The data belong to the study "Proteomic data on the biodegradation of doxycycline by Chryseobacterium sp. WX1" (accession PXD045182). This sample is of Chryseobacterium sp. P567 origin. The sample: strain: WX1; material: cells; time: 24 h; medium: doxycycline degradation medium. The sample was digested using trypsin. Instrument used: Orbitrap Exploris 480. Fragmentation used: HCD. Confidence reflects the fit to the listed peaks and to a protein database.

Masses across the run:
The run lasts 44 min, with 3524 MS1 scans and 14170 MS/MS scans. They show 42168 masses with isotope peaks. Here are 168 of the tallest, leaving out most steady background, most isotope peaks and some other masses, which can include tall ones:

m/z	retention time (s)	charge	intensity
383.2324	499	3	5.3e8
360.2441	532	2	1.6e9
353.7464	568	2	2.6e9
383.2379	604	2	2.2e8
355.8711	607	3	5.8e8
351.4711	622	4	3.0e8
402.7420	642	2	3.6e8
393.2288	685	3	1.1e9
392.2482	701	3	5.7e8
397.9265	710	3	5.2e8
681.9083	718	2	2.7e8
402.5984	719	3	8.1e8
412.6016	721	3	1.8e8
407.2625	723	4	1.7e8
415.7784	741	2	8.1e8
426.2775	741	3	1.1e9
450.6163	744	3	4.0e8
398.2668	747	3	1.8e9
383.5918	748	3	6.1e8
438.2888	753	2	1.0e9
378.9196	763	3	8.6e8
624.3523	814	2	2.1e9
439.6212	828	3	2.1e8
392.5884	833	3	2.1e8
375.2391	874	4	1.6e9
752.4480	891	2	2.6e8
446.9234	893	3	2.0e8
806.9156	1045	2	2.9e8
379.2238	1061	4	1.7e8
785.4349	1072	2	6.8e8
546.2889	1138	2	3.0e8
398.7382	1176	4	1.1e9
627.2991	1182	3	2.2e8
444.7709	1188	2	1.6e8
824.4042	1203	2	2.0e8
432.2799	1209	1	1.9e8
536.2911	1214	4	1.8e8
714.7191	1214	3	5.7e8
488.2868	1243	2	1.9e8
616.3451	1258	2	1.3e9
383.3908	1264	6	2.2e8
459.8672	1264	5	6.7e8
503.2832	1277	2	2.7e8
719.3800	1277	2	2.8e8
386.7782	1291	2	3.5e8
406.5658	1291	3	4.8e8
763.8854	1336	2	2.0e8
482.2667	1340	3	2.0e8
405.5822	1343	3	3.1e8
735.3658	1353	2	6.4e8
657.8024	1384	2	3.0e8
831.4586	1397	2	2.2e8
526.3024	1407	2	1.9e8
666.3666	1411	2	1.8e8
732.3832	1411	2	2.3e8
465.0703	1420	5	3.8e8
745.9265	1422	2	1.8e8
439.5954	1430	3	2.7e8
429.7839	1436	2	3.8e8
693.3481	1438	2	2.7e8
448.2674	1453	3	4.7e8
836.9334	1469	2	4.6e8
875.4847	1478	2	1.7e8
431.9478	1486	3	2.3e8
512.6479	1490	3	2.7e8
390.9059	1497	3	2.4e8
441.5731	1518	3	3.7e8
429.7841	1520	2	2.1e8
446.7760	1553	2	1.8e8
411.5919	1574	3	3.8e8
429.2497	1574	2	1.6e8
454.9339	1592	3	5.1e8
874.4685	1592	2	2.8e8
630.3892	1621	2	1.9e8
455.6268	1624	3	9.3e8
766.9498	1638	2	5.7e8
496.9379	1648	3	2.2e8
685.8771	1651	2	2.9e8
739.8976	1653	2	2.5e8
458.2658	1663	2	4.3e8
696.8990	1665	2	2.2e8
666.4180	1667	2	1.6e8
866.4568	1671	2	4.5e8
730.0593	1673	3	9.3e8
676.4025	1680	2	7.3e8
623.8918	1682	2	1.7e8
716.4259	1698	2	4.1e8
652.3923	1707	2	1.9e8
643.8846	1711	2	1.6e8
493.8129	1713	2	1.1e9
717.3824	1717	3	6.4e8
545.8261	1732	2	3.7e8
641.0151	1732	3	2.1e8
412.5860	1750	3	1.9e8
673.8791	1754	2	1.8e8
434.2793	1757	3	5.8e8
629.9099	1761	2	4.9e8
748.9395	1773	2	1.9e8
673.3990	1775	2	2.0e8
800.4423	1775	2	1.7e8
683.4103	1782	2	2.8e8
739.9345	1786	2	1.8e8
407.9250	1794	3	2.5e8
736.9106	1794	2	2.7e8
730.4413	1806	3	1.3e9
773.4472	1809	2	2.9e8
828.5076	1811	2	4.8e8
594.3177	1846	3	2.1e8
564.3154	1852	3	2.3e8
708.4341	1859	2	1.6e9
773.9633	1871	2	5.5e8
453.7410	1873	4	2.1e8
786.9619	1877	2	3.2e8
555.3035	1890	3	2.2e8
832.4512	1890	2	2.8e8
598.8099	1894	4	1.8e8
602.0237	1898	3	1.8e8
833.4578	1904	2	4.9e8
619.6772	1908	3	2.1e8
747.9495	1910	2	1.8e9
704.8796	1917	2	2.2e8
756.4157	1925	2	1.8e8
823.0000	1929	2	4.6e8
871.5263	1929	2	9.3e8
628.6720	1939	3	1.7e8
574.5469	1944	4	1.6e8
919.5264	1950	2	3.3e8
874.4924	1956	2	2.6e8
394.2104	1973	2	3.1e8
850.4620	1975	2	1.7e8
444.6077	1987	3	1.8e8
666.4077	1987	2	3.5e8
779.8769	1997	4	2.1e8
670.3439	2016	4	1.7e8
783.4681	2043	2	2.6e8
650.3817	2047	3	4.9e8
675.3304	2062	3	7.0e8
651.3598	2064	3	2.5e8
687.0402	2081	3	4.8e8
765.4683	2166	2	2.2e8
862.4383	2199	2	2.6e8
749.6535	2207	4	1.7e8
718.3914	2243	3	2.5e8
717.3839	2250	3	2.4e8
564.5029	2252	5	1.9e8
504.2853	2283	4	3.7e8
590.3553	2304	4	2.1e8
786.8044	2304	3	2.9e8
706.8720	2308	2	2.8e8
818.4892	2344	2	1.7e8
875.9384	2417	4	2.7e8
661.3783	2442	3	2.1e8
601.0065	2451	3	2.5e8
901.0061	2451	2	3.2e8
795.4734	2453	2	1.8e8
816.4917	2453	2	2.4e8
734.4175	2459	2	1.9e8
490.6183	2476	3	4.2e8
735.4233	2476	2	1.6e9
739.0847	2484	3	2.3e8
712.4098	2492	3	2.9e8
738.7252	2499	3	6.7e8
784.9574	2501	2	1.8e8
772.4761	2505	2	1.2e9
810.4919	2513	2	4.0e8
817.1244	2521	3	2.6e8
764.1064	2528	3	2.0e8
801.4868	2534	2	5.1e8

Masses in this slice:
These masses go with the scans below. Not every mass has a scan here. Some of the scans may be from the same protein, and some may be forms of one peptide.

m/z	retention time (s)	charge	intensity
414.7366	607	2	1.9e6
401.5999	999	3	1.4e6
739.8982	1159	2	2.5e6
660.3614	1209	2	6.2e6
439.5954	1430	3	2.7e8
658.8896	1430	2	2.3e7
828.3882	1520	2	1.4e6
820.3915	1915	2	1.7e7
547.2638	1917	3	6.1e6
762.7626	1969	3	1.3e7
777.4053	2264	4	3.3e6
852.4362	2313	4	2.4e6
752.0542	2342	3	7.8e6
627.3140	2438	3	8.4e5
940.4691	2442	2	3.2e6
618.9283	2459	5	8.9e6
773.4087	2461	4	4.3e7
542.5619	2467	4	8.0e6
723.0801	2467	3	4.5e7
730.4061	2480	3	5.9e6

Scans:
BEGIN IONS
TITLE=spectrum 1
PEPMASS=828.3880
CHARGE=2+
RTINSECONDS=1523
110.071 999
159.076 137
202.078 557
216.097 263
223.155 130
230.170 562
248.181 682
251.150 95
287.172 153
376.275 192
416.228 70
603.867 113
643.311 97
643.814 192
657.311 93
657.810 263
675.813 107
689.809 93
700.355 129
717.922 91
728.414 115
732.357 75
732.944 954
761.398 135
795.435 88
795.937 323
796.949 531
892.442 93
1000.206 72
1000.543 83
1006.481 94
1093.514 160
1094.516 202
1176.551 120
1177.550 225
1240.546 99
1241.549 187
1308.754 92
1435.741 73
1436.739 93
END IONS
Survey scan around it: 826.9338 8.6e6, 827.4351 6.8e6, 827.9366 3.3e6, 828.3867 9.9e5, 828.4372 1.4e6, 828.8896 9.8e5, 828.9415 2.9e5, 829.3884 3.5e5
Putative IDs:
* [TMT6plex]-ATGTSGGMGGSM[Oxidation]HIF: 0.70
Peak identities: immonium H 110.071, tag ion 230.170, b11 iso1 1094.516, b11 1093.514, b7 761.398, b12-64 1176.551, b12 1240.546, b10 1006.481, b8 892.442, y3 416.228

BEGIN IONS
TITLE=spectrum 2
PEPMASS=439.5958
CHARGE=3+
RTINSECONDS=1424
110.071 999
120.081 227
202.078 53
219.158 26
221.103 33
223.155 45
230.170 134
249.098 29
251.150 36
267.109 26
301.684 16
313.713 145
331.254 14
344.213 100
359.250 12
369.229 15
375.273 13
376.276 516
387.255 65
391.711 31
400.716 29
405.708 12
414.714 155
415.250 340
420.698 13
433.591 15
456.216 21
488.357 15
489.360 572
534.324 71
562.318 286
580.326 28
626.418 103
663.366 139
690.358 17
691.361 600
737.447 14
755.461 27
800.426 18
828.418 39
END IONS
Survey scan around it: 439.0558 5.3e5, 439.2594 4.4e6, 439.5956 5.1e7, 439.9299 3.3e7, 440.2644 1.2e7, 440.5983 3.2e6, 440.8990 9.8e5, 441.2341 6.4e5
Putative IDs:
* [TMT6plex]-NAFEHLK[TMT6plex]: 0.99
Peak identities: immonium H 110.071, b4 691.361, y2 489.360, y1 376.276, b2 415.250, b3 562.318, immonium F 120.081, b5^2 414.714, y3^2 313.713, a4 663.366, tag ion 230.170, y3 626.418, b1 344.213, a3 534.324, a2 387.255, internal-HL-28 223.155, b5 828.418, internal-HL 251.150, internal-EH-18 249.098, y4 755.461, internal-EH 267.109, a5 800.426, precursor-18^3 433.591, y4-18^2 369.229, y4-18 737.447, y1-17 359.250, b5-18^2 405.708

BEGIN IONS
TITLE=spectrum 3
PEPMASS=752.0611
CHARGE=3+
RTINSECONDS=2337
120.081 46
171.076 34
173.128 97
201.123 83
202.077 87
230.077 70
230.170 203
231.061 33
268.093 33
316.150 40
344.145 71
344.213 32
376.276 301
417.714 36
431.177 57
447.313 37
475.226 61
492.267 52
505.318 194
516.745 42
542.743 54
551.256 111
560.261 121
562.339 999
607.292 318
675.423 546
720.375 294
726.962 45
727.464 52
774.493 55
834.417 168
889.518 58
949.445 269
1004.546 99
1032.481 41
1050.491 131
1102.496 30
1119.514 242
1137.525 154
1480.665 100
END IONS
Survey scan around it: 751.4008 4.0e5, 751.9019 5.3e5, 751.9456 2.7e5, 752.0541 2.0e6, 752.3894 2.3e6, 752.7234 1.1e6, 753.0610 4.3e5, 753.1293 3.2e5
Putative IDs:
* [TMT6plex]-FDDINDTSIDDVIGEK[TMT6plex]: 0.90
Peak identities: y3 562.339, y4 675.423, b3 607.292, y1 376.276, b4 720.375, b6 949.445, b8-18 1119.514, tag ion 230.170, y2 505.318, b5 834.417, b8 1137.525, b7 1050.491, b11 1480.665, y7 1004.546, internal-SI-28 173.128, internal-SI 201.123, internal-DDI 344.145, internal-ND 230.077, y6 889.518, internal-SIDD 431.177, y5 774.493, b2 492.267, immonium F 120.081, b7-18 1032.481, internal-SID 316.150, internal-DD 231.061

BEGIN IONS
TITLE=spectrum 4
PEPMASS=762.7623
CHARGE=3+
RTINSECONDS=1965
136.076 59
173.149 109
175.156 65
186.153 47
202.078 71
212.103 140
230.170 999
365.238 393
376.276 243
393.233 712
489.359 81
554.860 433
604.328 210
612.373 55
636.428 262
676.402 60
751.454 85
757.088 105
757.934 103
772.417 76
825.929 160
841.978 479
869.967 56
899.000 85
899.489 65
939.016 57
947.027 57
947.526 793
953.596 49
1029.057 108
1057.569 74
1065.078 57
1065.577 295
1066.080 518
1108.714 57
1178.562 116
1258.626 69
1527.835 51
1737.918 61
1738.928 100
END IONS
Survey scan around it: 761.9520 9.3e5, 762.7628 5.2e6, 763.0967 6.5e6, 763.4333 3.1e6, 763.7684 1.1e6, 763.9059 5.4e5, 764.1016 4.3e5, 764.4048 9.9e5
Putative IDs:
* [TMT6plex]-YPNPAYQDK[TMT6plex]DFLK[TMT6plex]: 0.99
Peak identities: tag ion 230.170, y12^2 947.526, b1 393.233, y10^2 841.978, y5^2 554.860, a1 365.238, y3 636.428, y1 376.276, b3 604.328, b10^2 825.929, internal-PN 212.103, b8 1178.562, precursor-17^3 757.088, y8^2 757.934, y11^2 899.000, y4 751.454, y2 489.359, b5 772.417, y7^2 676.402, immonium Y 136.076, y5 1108.714, y12-17^2 939.016, y6^2 612.373

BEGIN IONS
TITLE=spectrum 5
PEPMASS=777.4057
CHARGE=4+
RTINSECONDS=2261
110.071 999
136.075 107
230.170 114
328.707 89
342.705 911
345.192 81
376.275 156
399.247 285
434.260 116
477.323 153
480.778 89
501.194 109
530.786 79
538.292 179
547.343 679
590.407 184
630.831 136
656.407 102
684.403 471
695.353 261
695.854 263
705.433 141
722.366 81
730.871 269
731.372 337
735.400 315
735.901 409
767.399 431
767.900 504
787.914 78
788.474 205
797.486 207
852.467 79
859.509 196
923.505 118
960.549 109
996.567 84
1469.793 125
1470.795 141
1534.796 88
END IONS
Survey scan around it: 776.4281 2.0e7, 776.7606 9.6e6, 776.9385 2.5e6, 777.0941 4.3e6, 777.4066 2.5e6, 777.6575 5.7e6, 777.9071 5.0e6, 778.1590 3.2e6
Putative IDs:
* [TMT6plex]-GFLHLYN[Deamidated]GQEAIPAGFTHAM[Oxidation]DLTK[TMT6plex]: 0.98
Peak identities: immonium H 110.071, b4^2 342.705, b3 547.343, y12^2 iso1 767.900, b4 684.403, y12^2 767.399, y12-64^2 iso1 735.901, b11^2 iso1 731.372, y12-64^2 735.400, b5^2 399.247, b11^2 730.871, b10^2 iso1 695.854, b10^2 695.353, b5 797.486, y5-64 788.474, y6-64 859.509, y3 590.407, b7^2 538.292, y1 376.275, y2 477.323, y4 705.433, y12-64 iso1 1470.795, b9^2 630.831, y12-64 1469.793, y6 923.505, b2 434.260, tag ion 230.170, b6 960.549, immonium Y 136.075, a4 656.407, b6^2 480.778, y7-64 996.567, y7^2 530.786, y5 852.467

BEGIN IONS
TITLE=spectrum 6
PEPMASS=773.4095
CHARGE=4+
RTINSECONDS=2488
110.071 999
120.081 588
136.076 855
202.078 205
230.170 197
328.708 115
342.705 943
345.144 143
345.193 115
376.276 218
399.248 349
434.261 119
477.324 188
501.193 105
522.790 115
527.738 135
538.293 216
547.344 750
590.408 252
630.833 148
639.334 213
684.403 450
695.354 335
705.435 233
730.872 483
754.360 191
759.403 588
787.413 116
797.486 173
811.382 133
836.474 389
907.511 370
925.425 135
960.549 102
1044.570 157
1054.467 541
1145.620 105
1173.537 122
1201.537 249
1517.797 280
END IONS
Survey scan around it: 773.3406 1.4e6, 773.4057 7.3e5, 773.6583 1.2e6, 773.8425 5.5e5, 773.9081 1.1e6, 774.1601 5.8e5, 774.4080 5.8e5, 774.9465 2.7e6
Against scan 5, the neutral mass is about 15.98 Da lighter. Recurring here: that scan's b7^2, b9^2, b10^2, b11^2, y1, y2, y3 and y4. Shifted by that mass, divided by the ion's charge: that scan's y5 to 836.474, y6 to 907.511, y7^2 to 522.790, y12^2 to 759.403.
Putative IDs:
* [TMT6plex]-GFLHLYN[Deamidated]GQEAIPAGFTHAMDLTK[TMT6plex]: 0.98
Peak identities: immonium H 110.071, b4^2 342.705, immonium Y 136.076, b3 547.344, immonium F 120.081, y12^2 759.403, b11^2 730.872, b4 684.403, y5 836.474, y6 907.511, b5^2 399.248, b10^2 695.354, y12 1517.797, y3 590.408, y4 705.435, y1 376.276, b7^2 538.293, tag ion 230.170, y2 477.324, b5 797.486, y7 1044.570, b9^2 630.833, b2 434.261, b12^2 787.413, y7^2 522.790, y8 1145.620, b6 960.549

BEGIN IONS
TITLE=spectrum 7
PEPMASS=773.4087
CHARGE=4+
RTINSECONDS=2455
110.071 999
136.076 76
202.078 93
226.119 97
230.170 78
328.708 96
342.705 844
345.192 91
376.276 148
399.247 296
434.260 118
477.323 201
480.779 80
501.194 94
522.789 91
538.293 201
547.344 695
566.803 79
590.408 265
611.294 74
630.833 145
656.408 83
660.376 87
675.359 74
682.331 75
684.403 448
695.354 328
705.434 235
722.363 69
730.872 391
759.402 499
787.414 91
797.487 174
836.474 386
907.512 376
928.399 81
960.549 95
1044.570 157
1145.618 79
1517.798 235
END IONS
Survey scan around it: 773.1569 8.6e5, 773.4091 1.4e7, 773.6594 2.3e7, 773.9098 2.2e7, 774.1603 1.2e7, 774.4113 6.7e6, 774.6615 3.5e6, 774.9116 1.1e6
Same precursor as scan 6. Shared peaks include scan 6's y4, y5, y6, y7, y7^2, y8, y12 and y12^2.
Putative IDs:
* [TMT6plex]-GFLHLYN[Deamidated]GQEAIPAGFTHAMDLTK[TMT6plex]: 0.99
Peak identities: immonium H 110.071, b4^2 342.705, b3 547.344, y12^2 759.402, b4 684.403, b11^2 730.872, y5 836.474, y6 907.512, b10^2 695.354, b5^2 399.247, y3 590.408, y12 1517.798, y4 705.434, y2 477.323, b7^2 538.293, b5 797.487, y7 1044.570, y1 376.276, b9^2 630.833, b2 434.260, internal-PAG 226.119, b6 960.549, b12^2 787.414, y7^2 522.789, a4 656.408, b6^2 480.779, y8 1145.618, b8^2 566.803, tag ion 230.170, immonium Y 136.076, internal-PAGFTH 611.294, y10^2 675.359, b11-17^2 722.363

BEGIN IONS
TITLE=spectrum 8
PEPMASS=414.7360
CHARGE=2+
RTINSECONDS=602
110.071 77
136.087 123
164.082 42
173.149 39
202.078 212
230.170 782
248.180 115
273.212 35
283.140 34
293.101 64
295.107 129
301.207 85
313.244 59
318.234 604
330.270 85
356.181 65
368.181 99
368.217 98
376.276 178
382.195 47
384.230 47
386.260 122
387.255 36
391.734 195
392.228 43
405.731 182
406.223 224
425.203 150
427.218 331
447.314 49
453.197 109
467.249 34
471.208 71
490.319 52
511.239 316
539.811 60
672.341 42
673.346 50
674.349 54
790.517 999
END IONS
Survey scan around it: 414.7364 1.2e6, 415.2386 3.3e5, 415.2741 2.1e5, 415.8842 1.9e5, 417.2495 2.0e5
Putative IDs: no reliable match

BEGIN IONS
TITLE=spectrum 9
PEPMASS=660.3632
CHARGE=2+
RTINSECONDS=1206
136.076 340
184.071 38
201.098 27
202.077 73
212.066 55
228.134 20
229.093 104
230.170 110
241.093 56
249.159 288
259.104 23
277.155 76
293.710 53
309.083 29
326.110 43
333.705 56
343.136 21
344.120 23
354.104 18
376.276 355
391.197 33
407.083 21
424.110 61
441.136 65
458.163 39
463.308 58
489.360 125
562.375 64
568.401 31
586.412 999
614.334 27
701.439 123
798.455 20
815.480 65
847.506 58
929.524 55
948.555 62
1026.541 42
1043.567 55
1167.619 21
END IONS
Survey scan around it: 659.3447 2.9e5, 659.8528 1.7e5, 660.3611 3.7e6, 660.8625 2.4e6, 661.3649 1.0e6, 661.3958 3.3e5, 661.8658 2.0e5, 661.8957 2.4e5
Putative IDs:
* YINNNDPLK[TMT6plex]: 0.99
Peak identities: y3 586.412, y1 376.276, immonium Y 136.076, a2 249.159, y2 489.360, y4 701.439, tag ion 230.170, internal-NN 229.093, b2 277.155, y5 815.480, y7 1043.567, y6 929.524, y7-17 1026.541, internal-NNND 458.163, b3 391.197, y3-18 568.401, internal-NN-28 201.098, internal-NND 344.120, internal-NNN 343.136, internal-IN 228.134, y5-17 798.455

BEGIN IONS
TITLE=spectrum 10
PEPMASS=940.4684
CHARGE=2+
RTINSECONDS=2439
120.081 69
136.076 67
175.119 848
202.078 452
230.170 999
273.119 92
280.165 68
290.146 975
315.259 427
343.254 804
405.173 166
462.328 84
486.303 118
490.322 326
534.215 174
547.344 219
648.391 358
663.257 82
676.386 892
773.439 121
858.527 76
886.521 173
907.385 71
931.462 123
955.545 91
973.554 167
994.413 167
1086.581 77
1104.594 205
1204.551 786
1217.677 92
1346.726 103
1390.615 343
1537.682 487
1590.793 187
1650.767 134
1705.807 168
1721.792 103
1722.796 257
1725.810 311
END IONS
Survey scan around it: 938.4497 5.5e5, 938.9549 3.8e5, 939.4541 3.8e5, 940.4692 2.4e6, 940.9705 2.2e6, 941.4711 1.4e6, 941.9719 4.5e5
Putative IDs:
* [TMT6plex]-LFGEPISMIEEDDR: 0.99
Peak identities: tag ion 230.170, y2 290.146, b4 676.386, y1 175.119, b1 343.254, y10 1204.551, y13 1537.682, a1 315.259, a4 648.391, y12 1390.615, b2 490.322, b3 547.344, b8 1104.594, b12 1590.793, y4 534.215, b6 886.521, b13 1705.807, b7 973.554, y8 994.413, y3 405.173, precursor-18^2 931.462, b5 773.439, b10 1346.726, b9 1217.677, y2-17 273.119, b7-18 955.545, a2 462.328, y5 663.257, b8-18 1086.581, a6 858.527, y7 907.385, immonium F 120.081

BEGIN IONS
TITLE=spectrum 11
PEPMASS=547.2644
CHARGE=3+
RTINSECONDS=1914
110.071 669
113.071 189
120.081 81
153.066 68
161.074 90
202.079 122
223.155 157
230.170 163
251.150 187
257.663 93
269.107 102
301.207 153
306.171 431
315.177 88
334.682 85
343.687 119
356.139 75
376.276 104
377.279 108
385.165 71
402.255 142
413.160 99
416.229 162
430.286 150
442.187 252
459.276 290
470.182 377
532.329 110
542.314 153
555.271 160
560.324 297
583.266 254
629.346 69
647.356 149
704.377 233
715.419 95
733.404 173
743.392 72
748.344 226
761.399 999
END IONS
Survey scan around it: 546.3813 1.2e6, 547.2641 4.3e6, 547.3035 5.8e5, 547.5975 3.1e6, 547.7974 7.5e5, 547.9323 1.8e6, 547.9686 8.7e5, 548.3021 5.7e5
Putative IDs:
* [TMT6plex]-ATGTSGGMGGSMHIF: 0.99
Peak identities: b7 761.399, immonium H 110.071, b4 560.324, b3 459.276, b6 704.377, y7 748.344, internal-HI 251.150, a7 733.404, tag ion 230.170, y3 416.229, internal-HI-28 223.155, b1 301.207, b4-18 542.314, b5 647.356, b2 402.255, a4 532.329, internal-MH 269.107, internal-GSMH 413.160, immonium F 120.081, internal-SMH 356.139, b7-18 743.392, b5-18 629.346

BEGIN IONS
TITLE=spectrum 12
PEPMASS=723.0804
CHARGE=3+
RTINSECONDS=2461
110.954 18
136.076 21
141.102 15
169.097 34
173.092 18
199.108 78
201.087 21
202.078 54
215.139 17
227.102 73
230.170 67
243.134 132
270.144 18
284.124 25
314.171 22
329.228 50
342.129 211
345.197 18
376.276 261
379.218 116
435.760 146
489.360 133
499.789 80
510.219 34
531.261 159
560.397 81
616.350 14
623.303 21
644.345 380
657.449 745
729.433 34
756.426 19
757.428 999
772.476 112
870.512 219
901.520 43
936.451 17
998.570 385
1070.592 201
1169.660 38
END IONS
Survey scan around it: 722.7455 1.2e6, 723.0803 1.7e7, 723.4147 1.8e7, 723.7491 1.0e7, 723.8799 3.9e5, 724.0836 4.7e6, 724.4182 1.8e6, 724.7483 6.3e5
Putative IDs:
* [TMT6plex]-DADLLIEAVPEDPAIK[TMT6plex]: 0.99
Peak identities: b5 757.428, y4 657.449, y7 998.570, b4 644.345, y1 376.276, b6 870.512, internal-PED 342.129, b8 1070.592, b3 531.261, y2 489.360, internal-IE 243.134, y5 772.476, y3 560.397, y7^2 499.789, internal-PE-28 199.108, internal-PE 227.102, tag ion 230.170, y4^2 329.228, y6 901.520, b9 1169.660, a5 729.433, internal-PEDPA 510.219, internal-PA 169.097, internal-DPA 284.124, internal-IEA 314.171, internal-PEDPAI 623.303, internal-EA 201.087, b1 345.197, internal-EA-28 173.092, internal-IE-28 215.139, internal-PA-28 141.102, a4 616.350

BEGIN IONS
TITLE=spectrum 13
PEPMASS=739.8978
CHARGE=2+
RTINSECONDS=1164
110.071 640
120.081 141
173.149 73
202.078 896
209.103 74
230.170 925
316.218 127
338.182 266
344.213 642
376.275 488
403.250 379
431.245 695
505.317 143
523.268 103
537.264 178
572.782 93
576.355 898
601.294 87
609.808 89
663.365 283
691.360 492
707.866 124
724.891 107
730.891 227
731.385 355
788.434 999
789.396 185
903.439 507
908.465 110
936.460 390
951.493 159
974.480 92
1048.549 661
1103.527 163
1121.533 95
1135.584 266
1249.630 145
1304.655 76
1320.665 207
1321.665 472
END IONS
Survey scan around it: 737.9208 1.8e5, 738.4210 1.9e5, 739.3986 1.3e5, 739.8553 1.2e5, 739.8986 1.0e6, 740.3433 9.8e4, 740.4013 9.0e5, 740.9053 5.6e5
Putative IDs:
* [TMT6plex]-NSPYPDAEK[TMT6plex]: 0.99
Peak identities: y5 788.434, tag ion 230.170, y3 576.355, b2 431.245, y7 1048.549, b1 344.213, b6 903.439, b4 691.360, y1 376.275, a2 403.250, precursor-17^2 731.385, a4 663.365, y8 1135.584, precursor-18^2 730.891, b8 1103.527, y6 951.493, y2 505.317, a1 316.218, b7 974.480

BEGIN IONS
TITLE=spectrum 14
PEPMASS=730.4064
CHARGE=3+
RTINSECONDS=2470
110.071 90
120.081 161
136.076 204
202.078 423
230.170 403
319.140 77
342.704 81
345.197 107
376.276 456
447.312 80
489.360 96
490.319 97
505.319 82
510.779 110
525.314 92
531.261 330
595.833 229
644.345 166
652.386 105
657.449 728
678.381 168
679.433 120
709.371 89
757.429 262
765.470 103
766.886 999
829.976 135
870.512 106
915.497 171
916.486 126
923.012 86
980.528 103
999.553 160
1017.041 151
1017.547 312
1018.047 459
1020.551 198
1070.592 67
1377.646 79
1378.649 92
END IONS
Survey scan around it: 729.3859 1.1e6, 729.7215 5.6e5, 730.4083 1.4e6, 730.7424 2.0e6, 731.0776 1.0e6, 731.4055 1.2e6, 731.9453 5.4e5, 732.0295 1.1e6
Relative to scan 12, this peptide measures about 21.98 Da heavier. Shared peaks include that scan's b3, b4, b5, b6, b8, y1, y2 and y4. Moved by the same mass, divided by the ion's charge: that scan's y7 to 1020.551, y7^2 to 510.779.
Putative IDs:
* [TMT6plex]-DADLLIEAVPEDPAIK[TMT6plex] with a sodium ion in place of a proton (+21.982 Da) (unlocalised): 0.90
Peak identities: y4 657.449, y1 376.276, tag ion 230.170, b3 531.261, b5 757.429, y9^2 595.833, y7 1020.551, b4 644.345, b7 999.553, y13^2 829.976, y7^2 510.779, b1 345.197, b6 870.512, y2 489.360, y15^2 923.012, b8 1070.592

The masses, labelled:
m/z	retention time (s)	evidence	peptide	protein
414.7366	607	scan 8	not assigned	-
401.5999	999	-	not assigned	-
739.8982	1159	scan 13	[TMT6plex]-NSPYPDAEK[TMT6plex]	pdhA
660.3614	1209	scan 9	YINNNDPLK[TMT6plex]	prfC
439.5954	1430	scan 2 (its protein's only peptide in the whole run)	[TMT6plex]-NAFEHLK[TMT6plex]	hutH (rests on one peptide)
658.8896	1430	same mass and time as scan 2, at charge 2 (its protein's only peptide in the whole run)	[TMT6plex]-NAFEHLK[TMT6plex]	hutH (rests on one peptide)
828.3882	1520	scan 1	[TMT6plex]-ATGTSGGMGGSM[Oxidation]HIF (uncertain)	pdhA, if the peptide is right
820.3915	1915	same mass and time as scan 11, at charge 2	[TMT6plex]-ATGTSGGMGGSMHIF	pdhA
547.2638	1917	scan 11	[TMT6plex]-ATGTSGGMGGSMHIF	pdhA
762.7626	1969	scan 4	[TMT6plex]-YPNPAYQDK[TMT6plex]DFLK[TMT6plex]	3-hydroxyacyl-CoA dehydrogenase (A0A411DJ02)
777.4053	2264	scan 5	[TMT6plex]-GFLHLYN[Deamidated]GQEAIPAGFTHAM[Oxidation]DLTK[TMT6plex]	pdhA
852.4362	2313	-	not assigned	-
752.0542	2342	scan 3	[TMT6plex]-FDDINDTSIDDVIGEK[TMT6plex]	prfC
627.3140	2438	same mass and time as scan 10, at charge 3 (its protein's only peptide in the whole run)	[TMT6plex]-LFGEPISMIEEDDR	aadS (rests on one peptide)
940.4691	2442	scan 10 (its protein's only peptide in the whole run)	[TMT6plex]-LFGEPISMIEEDDR	aadS (rests on one peptide)
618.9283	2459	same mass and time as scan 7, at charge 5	[TMT6plex]-GFLHLYN[Deamidated]GQEAIPAGFTHAMDLTK[TMT6plex]	pdhA
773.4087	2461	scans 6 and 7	[TMT6plex]-GFLHLYN[Deamidated]GQEAIPAGFTHAMDLTK[TMT6plex]	pdhA
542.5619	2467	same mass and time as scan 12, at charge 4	[TMT6plex]-DADLLIEAVPEDPAIK[TMT6plex]	3-hydroxyacyl-CoA dehydrogenase (A0A411DJ02)
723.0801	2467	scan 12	[TMT6plex]-DADLLIEAVPEDPAIK[TMT6plex]	3-hydroxyacyl-CoA dehydrogenase (A0A411DJ02)
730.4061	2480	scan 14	[TMT6plex]-DADLLIEAVPEDPAIK[TMT6plex], carrying a sodium ion in place of a proton (+21.982 Da) at an undetermined site	3-hydroxyacyl-CoA dehydrogenase (A0A411DJ02)

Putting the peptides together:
- Scans 3 and 9: 2 peptides of Peptide chain release factor 3 (prfC, A0A411DLG4, Chryseobacterium indologenes). These scans cover residues 205-220 and 398-406 of its 531 residues.
- Scans 4, 12 and 14: 2 peptides of 3-hydroxyacyl-CoA dehydrogenase (EU348_03945, A0A411DJ02, Chryseobacterium indologenes). These scans cover residues 83-98 and 286-298 of its 298 residues.
- Scans 5, 6, 7, 11 and 13: 3 peptides of Pyruvate dehydrogenase E1 component subunit alpha (pdhA, A0A411DTJ5, Chryseobacterium indologenes). These scans cover residues 37-60, 91-105 and 306-314 of its 333 residues. Scan 1 may belong here too.